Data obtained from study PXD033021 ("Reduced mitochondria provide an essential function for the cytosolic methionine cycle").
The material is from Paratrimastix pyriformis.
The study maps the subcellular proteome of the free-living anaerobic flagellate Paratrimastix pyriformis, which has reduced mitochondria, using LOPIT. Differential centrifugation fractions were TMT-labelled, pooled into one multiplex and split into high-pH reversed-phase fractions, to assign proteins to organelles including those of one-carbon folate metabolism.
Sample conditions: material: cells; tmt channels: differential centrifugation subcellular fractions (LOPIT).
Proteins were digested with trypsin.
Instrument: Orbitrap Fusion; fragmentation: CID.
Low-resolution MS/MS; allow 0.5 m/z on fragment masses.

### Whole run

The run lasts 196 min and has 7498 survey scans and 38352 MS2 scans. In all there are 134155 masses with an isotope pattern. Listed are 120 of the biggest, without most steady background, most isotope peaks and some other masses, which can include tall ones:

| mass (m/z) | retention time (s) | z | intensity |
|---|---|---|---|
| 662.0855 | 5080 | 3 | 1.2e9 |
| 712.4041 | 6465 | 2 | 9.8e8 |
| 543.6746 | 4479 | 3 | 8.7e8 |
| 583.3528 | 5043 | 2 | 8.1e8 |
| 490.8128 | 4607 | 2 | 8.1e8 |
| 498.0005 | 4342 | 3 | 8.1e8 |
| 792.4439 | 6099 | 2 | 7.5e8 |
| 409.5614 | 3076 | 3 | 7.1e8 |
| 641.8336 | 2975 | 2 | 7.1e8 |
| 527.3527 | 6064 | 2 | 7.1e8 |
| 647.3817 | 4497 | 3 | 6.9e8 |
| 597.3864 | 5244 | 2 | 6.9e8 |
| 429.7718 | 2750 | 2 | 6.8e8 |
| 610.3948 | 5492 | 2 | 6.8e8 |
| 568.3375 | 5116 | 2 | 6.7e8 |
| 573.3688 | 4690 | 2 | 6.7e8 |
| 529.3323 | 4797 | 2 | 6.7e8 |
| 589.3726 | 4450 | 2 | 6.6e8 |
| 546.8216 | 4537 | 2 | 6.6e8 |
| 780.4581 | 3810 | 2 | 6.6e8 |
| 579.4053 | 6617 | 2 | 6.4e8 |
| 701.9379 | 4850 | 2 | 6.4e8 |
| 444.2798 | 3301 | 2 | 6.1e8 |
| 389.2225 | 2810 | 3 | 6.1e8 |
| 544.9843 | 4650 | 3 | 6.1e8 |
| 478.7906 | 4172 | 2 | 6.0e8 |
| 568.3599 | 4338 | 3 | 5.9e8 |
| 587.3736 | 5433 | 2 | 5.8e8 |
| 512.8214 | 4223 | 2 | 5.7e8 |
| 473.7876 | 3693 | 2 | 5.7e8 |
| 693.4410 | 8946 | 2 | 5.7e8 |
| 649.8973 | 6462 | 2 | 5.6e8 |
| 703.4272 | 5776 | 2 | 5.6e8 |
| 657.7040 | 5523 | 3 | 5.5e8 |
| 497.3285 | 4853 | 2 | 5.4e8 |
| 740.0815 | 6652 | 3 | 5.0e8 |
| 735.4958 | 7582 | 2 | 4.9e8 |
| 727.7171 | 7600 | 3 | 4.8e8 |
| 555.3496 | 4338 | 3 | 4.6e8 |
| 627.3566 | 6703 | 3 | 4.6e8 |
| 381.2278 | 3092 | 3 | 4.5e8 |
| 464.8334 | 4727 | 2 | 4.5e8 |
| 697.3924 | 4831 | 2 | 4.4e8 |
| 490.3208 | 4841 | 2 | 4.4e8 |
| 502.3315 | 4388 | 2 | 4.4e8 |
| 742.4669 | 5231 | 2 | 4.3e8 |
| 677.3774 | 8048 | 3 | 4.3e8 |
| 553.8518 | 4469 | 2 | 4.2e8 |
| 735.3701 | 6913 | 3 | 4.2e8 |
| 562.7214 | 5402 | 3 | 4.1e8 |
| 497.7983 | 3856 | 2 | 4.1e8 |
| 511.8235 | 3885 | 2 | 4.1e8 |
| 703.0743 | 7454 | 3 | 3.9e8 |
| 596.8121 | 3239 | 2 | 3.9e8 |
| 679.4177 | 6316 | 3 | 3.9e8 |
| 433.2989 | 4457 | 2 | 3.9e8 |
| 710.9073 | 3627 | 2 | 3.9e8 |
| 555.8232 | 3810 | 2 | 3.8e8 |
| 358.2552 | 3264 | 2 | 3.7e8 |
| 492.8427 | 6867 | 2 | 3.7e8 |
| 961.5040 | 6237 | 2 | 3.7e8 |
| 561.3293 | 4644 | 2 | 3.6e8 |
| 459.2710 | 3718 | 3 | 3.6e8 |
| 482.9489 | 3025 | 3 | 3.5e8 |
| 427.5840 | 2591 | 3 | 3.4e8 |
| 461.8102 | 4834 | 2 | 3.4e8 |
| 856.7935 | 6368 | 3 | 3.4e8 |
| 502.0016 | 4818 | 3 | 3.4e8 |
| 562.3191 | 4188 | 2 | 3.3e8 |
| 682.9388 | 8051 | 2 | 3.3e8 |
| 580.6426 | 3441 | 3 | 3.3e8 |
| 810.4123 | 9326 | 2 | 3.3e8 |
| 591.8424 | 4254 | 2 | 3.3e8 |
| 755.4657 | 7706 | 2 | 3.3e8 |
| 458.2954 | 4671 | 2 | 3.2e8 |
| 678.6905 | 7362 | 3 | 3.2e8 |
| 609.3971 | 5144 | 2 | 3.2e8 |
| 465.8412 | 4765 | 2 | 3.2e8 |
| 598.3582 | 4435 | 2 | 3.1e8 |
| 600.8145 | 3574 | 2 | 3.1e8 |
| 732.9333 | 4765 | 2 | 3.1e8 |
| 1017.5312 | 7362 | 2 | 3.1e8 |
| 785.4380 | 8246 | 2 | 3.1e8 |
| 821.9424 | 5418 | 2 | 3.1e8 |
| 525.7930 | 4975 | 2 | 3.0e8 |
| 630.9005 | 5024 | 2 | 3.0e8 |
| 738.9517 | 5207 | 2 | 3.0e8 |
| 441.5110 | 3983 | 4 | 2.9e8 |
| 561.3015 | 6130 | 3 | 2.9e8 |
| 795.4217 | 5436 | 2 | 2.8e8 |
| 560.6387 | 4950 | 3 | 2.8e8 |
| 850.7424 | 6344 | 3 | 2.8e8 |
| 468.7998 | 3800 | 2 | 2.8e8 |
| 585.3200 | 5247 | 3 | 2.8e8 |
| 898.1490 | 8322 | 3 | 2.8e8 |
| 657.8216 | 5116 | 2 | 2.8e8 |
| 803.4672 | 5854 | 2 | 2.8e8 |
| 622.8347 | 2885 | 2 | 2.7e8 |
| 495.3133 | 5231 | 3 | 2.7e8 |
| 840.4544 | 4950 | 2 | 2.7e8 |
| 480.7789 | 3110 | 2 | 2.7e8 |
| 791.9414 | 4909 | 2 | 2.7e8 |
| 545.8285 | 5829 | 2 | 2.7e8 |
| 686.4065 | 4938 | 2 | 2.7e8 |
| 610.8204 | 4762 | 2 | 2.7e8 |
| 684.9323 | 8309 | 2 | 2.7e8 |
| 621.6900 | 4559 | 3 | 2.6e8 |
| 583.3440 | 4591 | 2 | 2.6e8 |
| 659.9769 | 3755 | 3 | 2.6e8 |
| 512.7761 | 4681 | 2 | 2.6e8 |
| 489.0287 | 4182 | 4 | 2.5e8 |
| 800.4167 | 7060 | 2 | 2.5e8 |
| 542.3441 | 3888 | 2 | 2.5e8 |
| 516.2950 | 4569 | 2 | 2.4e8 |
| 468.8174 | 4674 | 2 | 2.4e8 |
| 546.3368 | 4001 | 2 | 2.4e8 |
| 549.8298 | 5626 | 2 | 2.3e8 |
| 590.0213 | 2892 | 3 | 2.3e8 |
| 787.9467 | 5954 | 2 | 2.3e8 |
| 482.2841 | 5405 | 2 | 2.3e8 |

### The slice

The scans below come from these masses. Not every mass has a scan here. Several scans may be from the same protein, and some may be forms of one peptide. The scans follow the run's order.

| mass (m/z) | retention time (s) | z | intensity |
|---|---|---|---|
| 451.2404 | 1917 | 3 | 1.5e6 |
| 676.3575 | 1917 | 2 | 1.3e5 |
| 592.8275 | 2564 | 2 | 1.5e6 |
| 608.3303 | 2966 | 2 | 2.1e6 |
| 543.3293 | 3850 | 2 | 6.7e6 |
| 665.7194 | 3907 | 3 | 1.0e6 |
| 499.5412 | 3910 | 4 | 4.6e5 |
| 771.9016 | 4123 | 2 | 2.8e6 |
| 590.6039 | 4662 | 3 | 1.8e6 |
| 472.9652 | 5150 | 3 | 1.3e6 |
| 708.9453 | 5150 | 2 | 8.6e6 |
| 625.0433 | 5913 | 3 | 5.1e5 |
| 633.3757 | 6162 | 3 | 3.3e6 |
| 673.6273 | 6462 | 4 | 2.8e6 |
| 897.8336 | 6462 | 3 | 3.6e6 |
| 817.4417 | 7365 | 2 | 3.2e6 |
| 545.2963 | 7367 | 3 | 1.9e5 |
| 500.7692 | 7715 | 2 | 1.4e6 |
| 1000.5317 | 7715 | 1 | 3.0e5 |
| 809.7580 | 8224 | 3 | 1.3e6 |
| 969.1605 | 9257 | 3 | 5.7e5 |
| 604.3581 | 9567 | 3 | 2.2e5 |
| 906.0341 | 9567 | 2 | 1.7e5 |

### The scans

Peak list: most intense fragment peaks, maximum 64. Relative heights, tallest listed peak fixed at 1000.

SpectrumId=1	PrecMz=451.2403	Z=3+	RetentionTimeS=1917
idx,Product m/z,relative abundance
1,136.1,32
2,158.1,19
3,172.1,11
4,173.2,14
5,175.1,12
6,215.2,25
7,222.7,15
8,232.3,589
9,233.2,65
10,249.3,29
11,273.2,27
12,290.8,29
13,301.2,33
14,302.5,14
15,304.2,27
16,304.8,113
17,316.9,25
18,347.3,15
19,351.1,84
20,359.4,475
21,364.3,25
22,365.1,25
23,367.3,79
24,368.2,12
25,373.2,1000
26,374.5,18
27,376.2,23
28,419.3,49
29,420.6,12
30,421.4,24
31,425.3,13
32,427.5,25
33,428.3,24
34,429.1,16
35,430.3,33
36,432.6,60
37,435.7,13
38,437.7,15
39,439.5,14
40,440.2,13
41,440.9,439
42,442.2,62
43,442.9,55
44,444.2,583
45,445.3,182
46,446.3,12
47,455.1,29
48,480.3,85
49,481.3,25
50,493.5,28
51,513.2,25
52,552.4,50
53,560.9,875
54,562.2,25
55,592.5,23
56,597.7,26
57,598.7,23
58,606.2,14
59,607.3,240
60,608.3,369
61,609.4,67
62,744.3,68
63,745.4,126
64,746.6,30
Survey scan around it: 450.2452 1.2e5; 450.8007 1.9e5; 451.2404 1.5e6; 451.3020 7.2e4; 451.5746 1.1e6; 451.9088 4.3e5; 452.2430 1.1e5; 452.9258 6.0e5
Sequence: [+229.1629]-HLQHYPDGR - confident, 99%
Assignments:
232.3 → y2
444.2 → y4
607.3 → y5
744.3 → y6
367.3 → b1
480.3 → b2
608.3 → b3
304.8 → b3 2+
745.4 → b4
560.9 → b7 2+
136.1 → Imm-Y
368.2 → b1 isotope
445.3 → y4 isotope
481.3 → b2 isotope
609.4 → b3 isotope
746.6 → b4 isotope

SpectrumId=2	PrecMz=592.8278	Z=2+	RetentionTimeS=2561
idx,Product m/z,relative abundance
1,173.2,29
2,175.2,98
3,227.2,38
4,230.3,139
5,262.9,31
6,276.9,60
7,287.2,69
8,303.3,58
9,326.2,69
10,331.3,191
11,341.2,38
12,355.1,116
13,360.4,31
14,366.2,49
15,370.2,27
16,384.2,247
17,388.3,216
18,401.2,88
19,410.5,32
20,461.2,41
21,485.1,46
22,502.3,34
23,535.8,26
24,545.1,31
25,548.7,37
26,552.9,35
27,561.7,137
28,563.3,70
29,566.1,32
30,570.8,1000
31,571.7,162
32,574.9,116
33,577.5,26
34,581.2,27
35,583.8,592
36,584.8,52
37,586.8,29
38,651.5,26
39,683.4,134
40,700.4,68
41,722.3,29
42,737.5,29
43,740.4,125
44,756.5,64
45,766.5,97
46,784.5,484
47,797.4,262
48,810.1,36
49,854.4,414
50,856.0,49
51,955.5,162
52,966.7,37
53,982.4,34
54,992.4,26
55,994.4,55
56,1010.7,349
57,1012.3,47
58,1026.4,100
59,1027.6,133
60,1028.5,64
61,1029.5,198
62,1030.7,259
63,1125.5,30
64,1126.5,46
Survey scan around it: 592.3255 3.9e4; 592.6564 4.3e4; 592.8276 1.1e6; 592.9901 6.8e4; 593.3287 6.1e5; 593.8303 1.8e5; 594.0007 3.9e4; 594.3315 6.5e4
Sequence: unknown

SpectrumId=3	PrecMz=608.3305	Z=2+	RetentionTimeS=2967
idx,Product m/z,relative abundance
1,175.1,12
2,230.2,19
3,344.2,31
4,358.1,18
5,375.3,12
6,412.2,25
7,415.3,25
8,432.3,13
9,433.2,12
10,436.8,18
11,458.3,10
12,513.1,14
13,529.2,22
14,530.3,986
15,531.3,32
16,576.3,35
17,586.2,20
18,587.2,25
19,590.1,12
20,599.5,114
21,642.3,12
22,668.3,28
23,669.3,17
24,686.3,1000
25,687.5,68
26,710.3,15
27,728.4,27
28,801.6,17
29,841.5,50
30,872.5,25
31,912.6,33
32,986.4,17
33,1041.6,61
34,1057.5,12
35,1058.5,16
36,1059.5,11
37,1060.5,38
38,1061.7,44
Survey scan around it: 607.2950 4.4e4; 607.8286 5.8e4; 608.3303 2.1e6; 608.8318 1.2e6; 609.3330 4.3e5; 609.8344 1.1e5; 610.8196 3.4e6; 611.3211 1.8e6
Sequence: [+229.1629]-NADPTIAER - confident, 99%
Assignments:
175.1 → y1
686.3 → y6
872.5 → y8
344.2 → b1
415.3 → b2
530.3 → b3
728.4 → b5
841.5 → b6
912.6 → b7
1041.6 → b8
668.3 → y6-H2O
599.5 → precursor-H2O 2+
531.3 → b3 isotope
687.5 → y6 isotope

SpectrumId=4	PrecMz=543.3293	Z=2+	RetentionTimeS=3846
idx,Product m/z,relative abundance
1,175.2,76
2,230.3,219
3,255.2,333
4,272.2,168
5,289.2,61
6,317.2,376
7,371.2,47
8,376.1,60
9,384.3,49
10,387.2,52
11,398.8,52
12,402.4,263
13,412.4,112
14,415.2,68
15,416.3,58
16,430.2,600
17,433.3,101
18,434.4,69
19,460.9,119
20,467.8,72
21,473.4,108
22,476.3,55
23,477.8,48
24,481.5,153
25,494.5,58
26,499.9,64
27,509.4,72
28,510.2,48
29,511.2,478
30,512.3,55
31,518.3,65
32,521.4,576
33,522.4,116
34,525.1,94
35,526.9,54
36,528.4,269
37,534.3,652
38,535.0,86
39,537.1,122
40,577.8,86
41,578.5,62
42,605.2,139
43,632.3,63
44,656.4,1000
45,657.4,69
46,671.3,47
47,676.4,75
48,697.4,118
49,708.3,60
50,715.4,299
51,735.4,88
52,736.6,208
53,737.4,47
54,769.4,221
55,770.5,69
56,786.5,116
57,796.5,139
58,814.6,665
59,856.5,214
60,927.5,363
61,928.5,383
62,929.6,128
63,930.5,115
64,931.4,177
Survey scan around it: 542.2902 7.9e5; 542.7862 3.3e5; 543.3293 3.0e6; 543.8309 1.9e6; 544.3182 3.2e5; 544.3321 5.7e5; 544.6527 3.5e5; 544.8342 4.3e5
Sequence: [+229.1629]-SIPSTVPR - fairly confident, 90%
Assignments:
175.2 → y1
272.2 → y2
371.2 → y3
656.4 → y6
769.4 → y7
317.2 → b1
430.2 → b2
715.4 → b5
814.6 → b6
255.2 → y2-NH3
412.4 → b2-H2O
509.4 → b3-H2O
697.4 → b5-H2O
796.5 → b6-H2O
289.2 → a1
402.4 → a2
786.5 → a6
534.3 → precursor-H2O 2+
657.4 → y6 isotope
770.5 → y7 isotope

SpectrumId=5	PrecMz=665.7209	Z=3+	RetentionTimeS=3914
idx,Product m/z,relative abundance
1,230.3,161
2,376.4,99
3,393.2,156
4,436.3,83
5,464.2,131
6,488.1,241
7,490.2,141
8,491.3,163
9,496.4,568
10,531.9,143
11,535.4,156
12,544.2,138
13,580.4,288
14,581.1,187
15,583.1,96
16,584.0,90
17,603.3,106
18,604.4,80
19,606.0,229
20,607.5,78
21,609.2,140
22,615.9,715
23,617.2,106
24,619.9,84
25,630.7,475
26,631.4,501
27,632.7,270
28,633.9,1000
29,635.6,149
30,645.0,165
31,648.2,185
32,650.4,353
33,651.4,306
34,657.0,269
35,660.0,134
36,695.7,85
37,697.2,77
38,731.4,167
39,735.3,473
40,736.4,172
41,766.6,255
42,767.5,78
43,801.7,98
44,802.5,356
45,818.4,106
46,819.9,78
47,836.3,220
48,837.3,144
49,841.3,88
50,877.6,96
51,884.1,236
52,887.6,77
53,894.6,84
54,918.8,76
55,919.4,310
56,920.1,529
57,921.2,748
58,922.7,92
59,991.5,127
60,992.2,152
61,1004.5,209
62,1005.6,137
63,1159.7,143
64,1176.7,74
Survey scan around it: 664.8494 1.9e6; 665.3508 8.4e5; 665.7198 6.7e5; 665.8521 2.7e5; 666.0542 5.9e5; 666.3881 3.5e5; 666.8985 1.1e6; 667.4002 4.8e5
Sequence: [+229.1629]-YAAAETPAPPPRPAK[+229.1629] - confident, 99%
Assignments:
376.4 → y1
544.2 → y3
894.6 → y6
991.5 → y7
496.4 → y7 2+
531.9 → y8 2+
1159.7 → y9
580.4 → y9 2+
630.7 → y10 2+
695.7 → y11 2+
731.4 → y12 2+
766.6 → y13 2+
802.5 → y14 2+
393.2 → b1
464.2 → b2
735.3 → b5
836.3 → b6
1004.5 → b8
648.2 → b11 2+
818.4 → b6-H2O
436.3 → a2
660.0 → precursor-H2O 3+
736.4 → b5 isotope
837.3 → b6 isotope
1005.6 → b8 isotope

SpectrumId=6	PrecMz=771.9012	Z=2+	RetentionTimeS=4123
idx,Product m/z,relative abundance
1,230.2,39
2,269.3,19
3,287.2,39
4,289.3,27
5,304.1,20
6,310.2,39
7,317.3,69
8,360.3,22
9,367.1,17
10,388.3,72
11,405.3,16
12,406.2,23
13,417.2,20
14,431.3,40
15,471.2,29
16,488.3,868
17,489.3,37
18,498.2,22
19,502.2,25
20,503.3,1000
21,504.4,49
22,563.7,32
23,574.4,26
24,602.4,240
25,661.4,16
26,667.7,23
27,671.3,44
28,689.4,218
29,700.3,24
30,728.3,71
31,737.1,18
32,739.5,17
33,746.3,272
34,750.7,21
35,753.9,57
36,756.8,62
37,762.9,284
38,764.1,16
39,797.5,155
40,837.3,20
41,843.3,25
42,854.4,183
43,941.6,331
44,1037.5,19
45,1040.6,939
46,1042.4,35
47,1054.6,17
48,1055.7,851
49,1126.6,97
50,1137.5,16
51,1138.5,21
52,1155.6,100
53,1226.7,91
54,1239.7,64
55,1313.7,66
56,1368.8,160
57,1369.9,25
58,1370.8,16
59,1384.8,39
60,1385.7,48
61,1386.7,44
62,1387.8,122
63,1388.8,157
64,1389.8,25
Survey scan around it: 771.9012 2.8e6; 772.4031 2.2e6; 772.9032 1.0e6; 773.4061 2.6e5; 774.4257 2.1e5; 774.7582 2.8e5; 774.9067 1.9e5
Sequence: [+229.1629]-SADVSGPPDAIER - confident, 99%
Assignments:
304.1 → y2
488.3 → y4
797.5 → y7
854.4 → y8
941.6 → y9
1040.6 → y10
1155.6 → y11
1226.7 → y12
317.3 → b1
388.3 → b2
503.3 → b3
602.4 → b4
689.4 → b5
746.3 → b6
1055.7 → b9
1126.6 → b10
1239.7 → b11
1368.8 → b12
287.2 → y2-NH3
1138.5 → y11-NH3
671.3 → b5-H2O
289.3 → a1
360.3 → a2
574.4 → a4
762.9 → precursor-H2O 2+
489.3 → y4 isotope
504.4 → b3 isotope
1369.9 → b12 isotope

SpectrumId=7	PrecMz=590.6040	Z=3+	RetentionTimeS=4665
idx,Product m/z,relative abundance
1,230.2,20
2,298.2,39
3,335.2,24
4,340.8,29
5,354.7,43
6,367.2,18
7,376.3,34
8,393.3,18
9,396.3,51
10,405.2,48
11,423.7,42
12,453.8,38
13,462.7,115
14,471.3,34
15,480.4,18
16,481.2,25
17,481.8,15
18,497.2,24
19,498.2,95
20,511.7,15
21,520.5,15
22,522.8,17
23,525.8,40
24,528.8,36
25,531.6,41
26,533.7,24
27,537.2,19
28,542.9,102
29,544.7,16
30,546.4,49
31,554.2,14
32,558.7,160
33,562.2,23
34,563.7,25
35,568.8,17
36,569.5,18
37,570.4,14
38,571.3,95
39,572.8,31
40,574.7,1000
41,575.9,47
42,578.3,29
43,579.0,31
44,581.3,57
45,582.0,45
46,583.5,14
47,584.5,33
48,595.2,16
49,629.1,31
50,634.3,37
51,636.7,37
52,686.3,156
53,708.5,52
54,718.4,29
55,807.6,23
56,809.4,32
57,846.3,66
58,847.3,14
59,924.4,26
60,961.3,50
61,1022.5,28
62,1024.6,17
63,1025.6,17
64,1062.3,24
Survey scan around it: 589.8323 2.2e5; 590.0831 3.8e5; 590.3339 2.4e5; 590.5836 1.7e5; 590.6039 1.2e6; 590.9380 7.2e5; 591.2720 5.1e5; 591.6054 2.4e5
Sequence: [+229.1629]-HLDITDC[+57.0215]GMYC[+57.0215]R - confident, 99%
Assignments:
335.2 → y2
498.2 → y3
686.3 → y5
846.3 → y6
423.7 → y6 2+
961.3 → y7
1062.3 → y8
531.6 → y8 2+
298.2 → b3 2+
708.5 → b4
354.7 → b4 2+
405.2 → b5 2+
924.4 → b6
462.7 → b6 2+
542.9 → b7 2+
571.3 → b8 2+
718.4 → b10 2+
847.3 → y6 isotope

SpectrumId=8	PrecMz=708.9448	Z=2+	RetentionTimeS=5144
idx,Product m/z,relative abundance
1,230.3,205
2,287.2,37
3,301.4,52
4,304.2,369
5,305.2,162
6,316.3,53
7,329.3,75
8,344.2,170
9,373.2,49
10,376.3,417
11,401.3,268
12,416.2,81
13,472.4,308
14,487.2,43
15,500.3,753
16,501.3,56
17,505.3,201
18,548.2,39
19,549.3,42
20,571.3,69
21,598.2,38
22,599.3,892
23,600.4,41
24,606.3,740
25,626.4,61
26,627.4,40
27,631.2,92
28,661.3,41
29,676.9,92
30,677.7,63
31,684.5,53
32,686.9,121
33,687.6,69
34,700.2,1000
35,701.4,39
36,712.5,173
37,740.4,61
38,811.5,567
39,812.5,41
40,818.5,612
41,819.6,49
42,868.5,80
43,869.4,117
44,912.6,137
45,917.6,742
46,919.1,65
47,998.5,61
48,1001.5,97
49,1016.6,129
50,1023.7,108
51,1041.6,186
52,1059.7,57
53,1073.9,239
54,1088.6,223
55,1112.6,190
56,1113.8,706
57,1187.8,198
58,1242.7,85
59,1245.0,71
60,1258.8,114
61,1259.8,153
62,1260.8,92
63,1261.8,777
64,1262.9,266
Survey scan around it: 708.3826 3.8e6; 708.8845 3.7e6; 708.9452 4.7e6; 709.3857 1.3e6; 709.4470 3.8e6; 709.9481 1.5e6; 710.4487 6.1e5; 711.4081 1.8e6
Sequence: [+229.1629]-NGVVLVTEK[+229.1629] - confident, 99%
Assignments:
376.3 → y1
505.3 → y2
606.3 → y3
818.5 → y5
917.6 → y6
1016.6 → y7
344.2 → b1
401.3 → b2
500.3 → b3
599.3 → b4
712.5 → b5
811.5 → b6
912.6 → b7
1041.6 → b8
316.3 → a1
373.2 → a2
472.4 → a3
571.3 → a4
684.5 → a5
700.2 → precursor-H2O 2+
501.3 → b3 isotope
600.4 → b4 isotope
812.5 → b6 isotope
819.6 → y5 isotope

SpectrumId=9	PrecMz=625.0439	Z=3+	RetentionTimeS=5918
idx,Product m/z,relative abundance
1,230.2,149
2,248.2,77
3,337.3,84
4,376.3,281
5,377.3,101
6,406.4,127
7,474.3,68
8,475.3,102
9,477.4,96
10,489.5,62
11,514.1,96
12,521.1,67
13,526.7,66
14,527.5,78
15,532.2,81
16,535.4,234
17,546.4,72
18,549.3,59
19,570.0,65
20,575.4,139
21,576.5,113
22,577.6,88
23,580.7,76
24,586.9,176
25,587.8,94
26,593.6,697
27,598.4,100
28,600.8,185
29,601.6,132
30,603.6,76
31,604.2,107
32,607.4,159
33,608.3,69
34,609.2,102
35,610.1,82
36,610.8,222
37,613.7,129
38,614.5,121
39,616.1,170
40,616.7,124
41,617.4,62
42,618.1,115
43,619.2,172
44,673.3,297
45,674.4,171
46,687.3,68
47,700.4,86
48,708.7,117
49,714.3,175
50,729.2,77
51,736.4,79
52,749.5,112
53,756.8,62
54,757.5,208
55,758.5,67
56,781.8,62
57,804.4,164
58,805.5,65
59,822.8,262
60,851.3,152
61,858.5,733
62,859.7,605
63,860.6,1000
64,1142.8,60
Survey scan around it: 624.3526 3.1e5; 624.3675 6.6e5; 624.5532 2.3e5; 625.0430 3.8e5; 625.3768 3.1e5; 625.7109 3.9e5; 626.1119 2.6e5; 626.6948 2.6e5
Sequence: [+229.1629]-MLTRPLQMPTVK[+229.1629] - confident, 99%
Assignments:
376.3 → y1
475.3 → y2
673.3 → y4
337.3 → y4 2+
804.4 → y5
1142.8 → y8
756.8 → y11 2+
474.3 → b2
575.4 → b3
535.4 → b7 2+
600.8 → b8 2+
749.5 → b11 2+
714.3 → b4-NH3
700.4 → y10 2+ or b10 2+
619.2 → precursor-H2O 3+
377.3 → y1 isotope
674.4 → y4 isotope
805.5 → y5 isotope

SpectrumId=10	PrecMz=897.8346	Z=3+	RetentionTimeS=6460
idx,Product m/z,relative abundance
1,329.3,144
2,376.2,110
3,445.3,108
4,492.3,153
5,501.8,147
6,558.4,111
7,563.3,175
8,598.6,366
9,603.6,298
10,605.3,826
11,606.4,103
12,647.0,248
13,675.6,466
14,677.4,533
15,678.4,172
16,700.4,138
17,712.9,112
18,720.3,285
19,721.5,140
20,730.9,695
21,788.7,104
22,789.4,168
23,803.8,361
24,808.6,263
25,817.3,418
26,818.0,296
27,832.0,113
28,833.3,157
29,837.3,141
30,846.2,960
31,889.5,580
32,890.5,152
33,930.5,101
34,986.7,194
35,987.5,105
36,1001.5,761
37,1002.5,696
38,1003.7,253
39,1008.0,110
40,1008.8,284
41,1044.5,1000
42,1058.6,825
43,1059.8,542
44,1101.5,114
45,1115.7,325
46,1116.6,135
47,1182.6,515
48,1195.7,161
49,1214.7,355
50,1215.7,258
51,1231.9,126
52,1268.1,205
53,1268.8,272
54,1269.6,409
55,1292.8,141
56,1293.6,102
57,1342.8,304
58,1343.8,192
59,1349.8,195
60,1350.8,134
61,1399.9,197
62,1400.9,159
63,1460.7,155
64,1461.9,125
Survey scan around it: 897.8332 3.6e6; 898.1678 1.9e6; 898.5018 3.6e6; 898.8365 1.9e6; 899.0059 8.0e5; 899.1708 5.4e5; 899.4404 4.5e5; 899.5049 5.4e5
Sequence: [+229.1629]-VYANPDILVQGPHGPAIDTQK[+229.1629] - confident, 99%
Assignments:
376.2 → y1
605.3 → y3
720.3 → y4
1001.5 → y7
1058.6 → y8
1195.7 → y9
598.6 → y9 2+
1292.8 → y10
647.0 → y10 2+
1349.8 → y11
675.6 → y11 2+
789.4 → y13 2+
1008.0 → y17 2+
329.3 → b1
492.3 → b2
563.3 → b3
677.4 → b4
889.5 → b6
1115.7 → b8
1214.7 → b9
1342.8 → b10
1399.9 → b11
700.4 → b11 2+
817.3 → b13 2+
846.2 → b14 2+
930.5 → b16 2+
986.7 → b17 2+
1044.5 → b18 2+
1460.7 → y12-NH3
808.6 → b13-H2O 2+
606.4 → y3 isotope
678.4 → b4 isotope
890.5 → b6 isotope
1116.6 → b8 isotope
1215.7 → b9 isotope
1293.6 → y10 isotope
1343.8 → b10 isotope
1350.8 → y11 isotope
1400.9 → b11 isotope
1461.9 → y12-NH3 isotope

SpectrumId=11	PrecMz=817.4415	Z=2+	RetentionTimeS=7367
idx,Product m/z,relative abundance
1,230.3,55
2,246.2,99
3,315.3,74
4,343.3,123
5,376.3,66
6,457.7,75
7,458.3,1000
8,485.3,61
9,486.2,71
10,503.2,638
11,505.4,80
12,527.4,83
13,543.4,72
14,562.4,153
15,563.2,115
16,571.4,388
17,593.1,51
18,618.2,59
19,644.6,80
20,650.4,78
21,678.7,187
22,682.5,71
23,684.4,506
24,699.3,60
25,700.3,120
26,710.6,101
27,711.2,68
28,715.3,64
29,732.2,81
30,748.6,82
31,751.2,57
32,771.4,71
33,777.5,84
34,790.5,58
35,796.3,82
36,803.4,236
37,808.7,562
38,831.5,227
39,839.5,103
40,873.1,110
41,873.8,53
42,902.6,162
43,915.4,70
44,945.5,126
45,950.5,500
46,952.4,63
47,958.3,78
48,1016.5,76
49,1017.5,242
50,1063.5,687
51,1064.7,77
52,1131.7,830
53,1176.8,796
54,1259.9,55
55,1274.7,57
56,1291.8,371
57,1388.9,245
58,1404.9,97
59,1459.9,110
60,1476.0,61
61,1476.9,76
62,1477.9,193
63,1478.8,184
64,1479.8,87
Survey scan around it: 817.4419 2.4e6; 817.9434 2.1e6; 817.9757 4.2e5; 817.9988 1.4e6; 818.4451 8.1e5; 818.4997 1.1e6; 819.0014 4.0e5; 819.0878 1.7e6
Sequence: [+229.1629]-IDIIFANDQEAR - confident, 99%
Assignments:
246.2 → y2
503.2 → y4
618.2 → y5
732.2 → y6
803.4 → y7
950.5 → y8
1063.5 → y9
1176.8 → y10
1291.8 → y11
343.3 → b1
458.3 → b2
571.4 → b3
684.4 → b4
831.5 → b5
902.6 → b6
1016.5 → b7
1131.7 → b8
1259.9 → b9
1388.9 → b10
1459.9 → b11
485.3 → y4-H2O
486.2 → y4-NH3
715.3 → y6-NH3
1274.7 → y11-NH3
315.3 → a1
543.4 → a3
808.7 → precursor-H2O 2+

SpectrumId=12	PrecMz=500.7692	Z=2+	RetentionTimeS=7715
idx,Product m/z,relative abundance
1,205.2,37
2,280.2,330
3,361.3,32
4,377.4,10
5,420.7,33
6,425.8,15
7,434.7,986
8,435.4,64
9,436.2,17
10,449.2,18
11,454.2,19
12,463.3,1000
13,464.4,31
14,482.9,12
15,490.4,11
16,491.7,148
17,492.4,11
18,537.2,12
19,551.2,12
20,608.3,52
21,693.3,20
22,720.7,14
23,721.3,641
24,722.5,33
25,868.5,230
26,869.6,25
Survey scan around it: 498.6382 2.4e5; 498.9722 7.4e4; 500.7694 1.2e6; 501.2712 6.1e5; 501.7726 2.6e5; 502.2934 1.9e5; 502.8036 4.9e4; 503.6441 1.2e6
Sequence: [+229.1629]-FSSGLFGG - confident, 99%
Assignments:
280.2 → y3
608.3 → b4
721.3 → b5
868.5 → b6
491.7 → precursor-H2O 2+
722.5 → b5 isotope
869.6 → b6 isotope

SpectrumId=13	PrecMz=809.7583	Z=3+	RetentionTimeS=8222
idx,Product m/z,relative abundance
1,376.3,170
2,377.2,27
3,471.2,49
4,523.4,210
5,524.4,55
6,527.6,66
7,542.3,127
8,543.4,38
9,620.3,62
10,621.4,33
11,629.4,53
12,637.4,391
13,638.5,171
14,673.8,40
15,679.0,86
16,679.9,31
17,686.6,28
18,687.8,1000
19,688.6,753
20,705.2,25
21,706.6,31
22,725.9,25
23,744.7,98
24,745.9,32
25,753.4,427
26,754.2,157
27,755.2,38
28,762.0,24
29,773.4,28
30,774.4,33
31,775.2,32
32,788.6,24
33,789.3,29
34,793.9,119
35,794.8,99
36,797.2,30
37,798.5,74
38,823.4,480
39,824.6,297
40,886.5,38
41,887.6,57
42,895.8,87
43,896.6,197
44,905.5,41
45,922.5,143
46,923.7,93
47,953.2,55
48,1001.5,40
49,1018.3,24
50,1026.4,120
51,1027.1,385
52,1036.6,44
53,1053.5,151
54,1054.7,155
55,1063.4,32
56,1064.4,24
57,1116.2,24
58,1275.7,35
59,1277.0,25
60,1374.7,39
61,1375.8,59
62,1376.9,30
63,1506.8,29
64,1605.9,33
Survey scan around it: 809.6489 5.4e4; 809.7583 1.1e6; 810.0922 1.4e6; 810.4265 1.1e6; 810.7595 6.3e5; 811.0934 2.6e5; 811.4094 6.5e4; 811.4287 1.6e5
Sequence: [+229.1629]-QIASGSLDC[+57.0215]NVMVWNFK[+229.1629] - confident, 99%
Assignments:
376.3 → y1
523.4 → y2
637.4 → y3
823.4 → y4
922.5 → y5
1053.5 → y6
471.2 → b2
542.3 → b3
629.4 → b4
773.4 → b6
886.5 → b7
1001.5 → b8
1275.7 → b10
1374.7 → b11
687.8 → b11 2+
753.4 → b12 2+
895.8 → b14 2+
953.2 → b15 2+
620.3 → y3-NH3
905.5 → y5-NH3
1036.6 → y6-NH3
679.0 → b11-H2O 2+
793.9 → b13-H2O 2+
1026.4 → b16 2+ or y16-H2O 2+
377.2 → y1 isotope
543.4 → b3 isotope
621.4 → y3-NH3 isotope
824.6 → y4 isotope

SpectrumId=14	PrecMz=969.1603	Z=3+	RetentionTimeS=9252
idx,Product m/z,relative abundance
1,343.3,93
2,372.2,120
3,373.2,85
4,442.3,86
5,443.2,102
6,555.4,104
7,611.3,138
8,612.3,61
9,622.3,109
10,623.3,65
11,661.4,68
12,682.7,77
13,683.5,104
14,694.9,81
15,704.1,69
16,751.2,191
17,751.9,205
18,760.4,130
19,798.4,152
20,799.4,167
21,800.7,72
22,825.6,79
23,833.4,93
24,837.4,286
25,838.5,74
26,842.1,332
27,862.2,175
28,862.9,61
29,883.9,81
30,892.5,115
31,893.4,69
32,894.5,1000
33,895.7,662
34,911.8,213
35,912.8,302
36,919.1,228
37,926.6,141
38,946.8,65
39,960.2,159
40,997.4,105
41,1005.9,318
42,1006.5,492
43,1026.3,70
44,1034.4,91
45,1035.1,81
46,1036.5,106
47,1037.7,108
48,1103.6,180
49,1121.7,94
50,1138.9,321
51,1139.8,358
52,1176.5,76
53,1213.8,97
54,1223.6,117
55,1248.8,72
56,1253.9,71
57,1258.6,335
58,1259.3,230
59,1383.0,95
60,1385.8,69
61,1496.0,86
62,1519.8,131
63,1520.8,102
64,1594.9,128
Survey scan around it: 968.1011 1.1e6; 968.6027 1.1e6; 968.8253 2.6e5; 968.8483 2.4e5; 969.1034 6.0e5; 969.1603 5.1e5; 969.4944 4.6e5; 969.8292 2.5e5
Sequence: [+229.1629]-AYSAPNLDDETLYTGVAGPLFAAYR with an M+1 precursor - fairly confident, 90%
Assignments:
837.4 → y7
894.5 → y8
1121.7 → y11
1385.8 → y13
800.7 → y15 2+
1036.5 → y19 2+
622.3 → b4
833.4 → b6
1176.5 → b9
704.1 → b11 2+
1519.8 → b12
760.4 → b12 2+
842.1 → b13 2+
892.5 → b14 2+
1005.9 → b17 2+
1034.4 → b18 2+
1139.8 → b20 2+
1248.8 → b22 2+
1103.6 → y11-H2O
838.5 → y7 isotope
1520.8 → b12 isotope

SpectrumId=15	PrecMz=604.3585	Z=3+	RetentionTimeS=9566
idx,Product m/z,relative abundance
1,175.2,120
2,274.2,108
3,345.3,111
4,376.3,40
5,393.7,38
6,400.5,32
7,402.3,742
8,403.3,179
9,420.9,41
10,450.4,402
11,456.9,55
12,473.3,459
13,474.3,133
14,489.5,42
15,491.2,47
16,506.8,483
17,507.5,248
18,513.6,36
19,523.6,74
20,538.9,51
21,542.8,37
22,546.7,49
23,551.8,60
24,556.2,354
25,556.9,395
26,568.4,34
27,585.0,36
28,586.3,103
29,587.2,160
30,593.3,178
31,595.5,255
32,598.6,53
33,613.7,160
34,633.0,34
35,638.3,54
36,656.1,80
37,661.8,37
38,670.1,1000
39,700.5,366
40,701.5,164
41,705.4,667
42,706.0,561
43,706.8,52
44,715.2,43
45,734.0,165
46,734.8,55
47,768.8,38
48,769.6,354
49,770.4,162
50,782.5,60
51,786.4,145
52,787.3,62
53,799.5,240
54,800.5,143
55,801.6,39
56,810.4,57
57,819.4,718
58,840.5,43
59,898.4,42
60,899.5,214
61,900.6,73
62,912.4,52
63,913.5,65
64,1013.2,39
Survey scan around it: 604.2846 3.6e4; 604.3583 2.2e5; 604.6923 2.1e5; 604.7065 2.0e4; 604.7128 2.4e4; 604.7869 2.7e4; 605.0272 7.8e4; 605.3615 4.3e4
Sequence: [+229.1629]-GIDAEALLVNIAGAVR - confident, 99%
Assignments:
175.2 → y1
274.2 → y2
345.3 → y3
402.3 → y4
473.3 → y5
700.5 → y7
799.5 → y8
456.9 → y9 2+
786.4 → b6
899.5 → b7
450.4 → b7 2+
506.8 → b8 2+
556.2 → b9 2+
670.1 → b11 2+
705.4 → b12 2+
734.0 → b13 2+
769.6 → b14 2+
819.4 → b15 2+
782.5 → y8-NH3
586.3 → y6 or b4
613.7 → y12 2+ or b10 2+
403.3 → y4 isotope
474.3 → y5 isotope
701.5 → y7 isotope
787.3 → b6 isotope
800.5 → y8 isotope
900.6 → b7 isotope

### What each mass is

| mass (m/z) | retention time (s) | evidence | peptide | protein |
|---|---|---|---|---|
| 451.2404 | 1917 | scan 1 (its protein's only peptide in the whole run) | [+229.1629]-HLQHYPDGR | Uncharacterized protein (A0ABQ8UN25) (rests on one peptide) |
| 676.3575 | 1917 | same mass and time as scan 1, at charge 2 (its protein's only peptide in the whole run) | [+229.1629]-HLQHYPDGR | Uncharacterized protein (A0ABQ8UN25) (rests on one peptide) |
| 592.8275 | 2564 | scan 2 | no label | - |
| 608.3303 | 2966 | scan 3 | [+229.1629]-NADPTIAER | Uncharacterized protein (A0ABQ8UHX1) |
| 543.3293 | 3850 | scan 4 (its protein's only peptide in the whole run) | [+229.1629]-SIPSTVPR | Uncharacterized protein (A0ABQ8UC00) (rests on one peptide) |
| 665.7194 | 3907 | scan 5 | [+229.1629]-YAAAETPAPPPRPAK[+229.1629] | ubiquitinyl hydrolase 1 (A0ABQ8UD28) |
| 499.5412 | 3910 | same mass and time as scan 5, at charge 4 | [+229.1629]-YAAAETPAPPPRPAK[+229.1629] | ubiquitinyl hydrolase 1 (A0ABQ8UD28) |
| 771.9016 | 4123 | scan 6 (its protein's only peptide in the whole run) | [+229.1629]-SADVSGPPDAIER | Uncharacterized protein (A0ABQ8UET5) (rests on one peptide) |
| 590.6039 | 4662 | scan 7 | [+229.1629]-HLDITDC[+57.0215]GMYC[+57.0215]R | Uncharacterized protein (A0ABQ8UHX1) |
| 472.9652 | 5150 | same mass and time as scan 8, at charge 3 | [+229.1629]-NGVVLVTEK[+229.1629] | Proteasome subunit alpha type (A0ABQ8UUW4) |
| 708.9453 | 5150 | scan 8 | [+229.1629]-NGVVLVTEK[+229.1629] | Proteasome subunit alpha type (A0ABQ8UUW4) |
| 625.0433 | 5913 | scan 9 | [+229.1629]-MLTRPLQMPTVK[+229.1629] | ubiquitinyl hydrolase 1 (A0ABQ8UD28) |
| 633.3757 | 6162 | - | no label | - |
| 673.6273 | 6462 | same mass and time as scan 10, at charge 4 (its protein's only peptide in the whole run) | [+229.1629]-VYANPDILVQGPHGPAIDTQK[+229.1629] | Flavin reductase family protein (A0ABQ8UPC1) (rests on one peptide) |
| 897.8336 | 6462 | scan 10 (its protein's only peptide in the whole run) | [+229.1629]-VYANPDILVQGPHGPAIDTQK[+229.1629] | Flavin reductase family protein (A0ABQ8UPC1) (rests on one peptide) |
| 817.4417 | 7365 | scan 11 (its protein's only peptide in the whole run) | [+229.1629]-IDIIFANDQEAR | Adenosine kinase (A0ABQ8UTT9) (rests on one peptide) |
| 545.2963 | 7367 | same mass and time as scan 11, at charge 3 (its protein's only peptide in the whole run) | [+229.1629]-IDIIFANDQEAR | Adenosine kinase (A0ABQ8UTT9) (rests on one peptide) |
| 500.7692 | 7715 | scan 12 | [+229.1629]-FSSGLFGG | ubiquitinyl hydrolase 1 (A0ABQ8UD28) |
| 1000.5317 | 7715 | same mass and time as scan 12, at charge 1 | [+229.1629]-FSSGLFGG | ubiquitinyl hydrolase 1 (A0ABQ8UD28) |
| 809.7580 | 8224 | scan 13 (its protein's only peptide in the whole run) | [+229.1629]-QIASGSLDC[+57.0215]NVMVWNFK[+229.1629] | POC1 centriolar protein A (A0ABQ8UD82) (rests on one peptide) |
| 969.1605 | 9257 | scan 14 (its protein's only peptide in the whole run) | [+229.1629]-AYSAPNLDDETLYTGVAGPLFAAYR with an M+1 precursor | PH domain-containing protein (A0ABQ8UKJ0) (rests on one peptide) |
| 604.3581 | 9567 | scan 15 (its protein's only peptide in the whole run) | [+229.1629]-GIDAEALLVNIAGAVR | Uncharacterized protein (A0ABQ8USQ1) (rests on one peptide) |
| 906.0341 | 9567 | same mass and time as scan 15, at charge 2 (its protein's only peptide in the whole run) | [+229.1629]-GIDAEALLVNIAGAVR | Uncharacterized protein (A0ABQ8USQ1) (rests on one peptide) |

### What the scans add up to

- Scans 3 and 7: 2 peptides of Uncharacterized protein (PAPYR_6596, A0ABQ8UHX1). These scans cover residues 137-148 and 581-589 of its 619 residues.
- Scans 5, 9 and 12: 3 peptides of ubiquitinyl hydrolase 1 (PAPYR_9203, A0ABQ8UD28). These scans cover residues 291-298, 897-911 and 1110-1121 of its 1225 residues.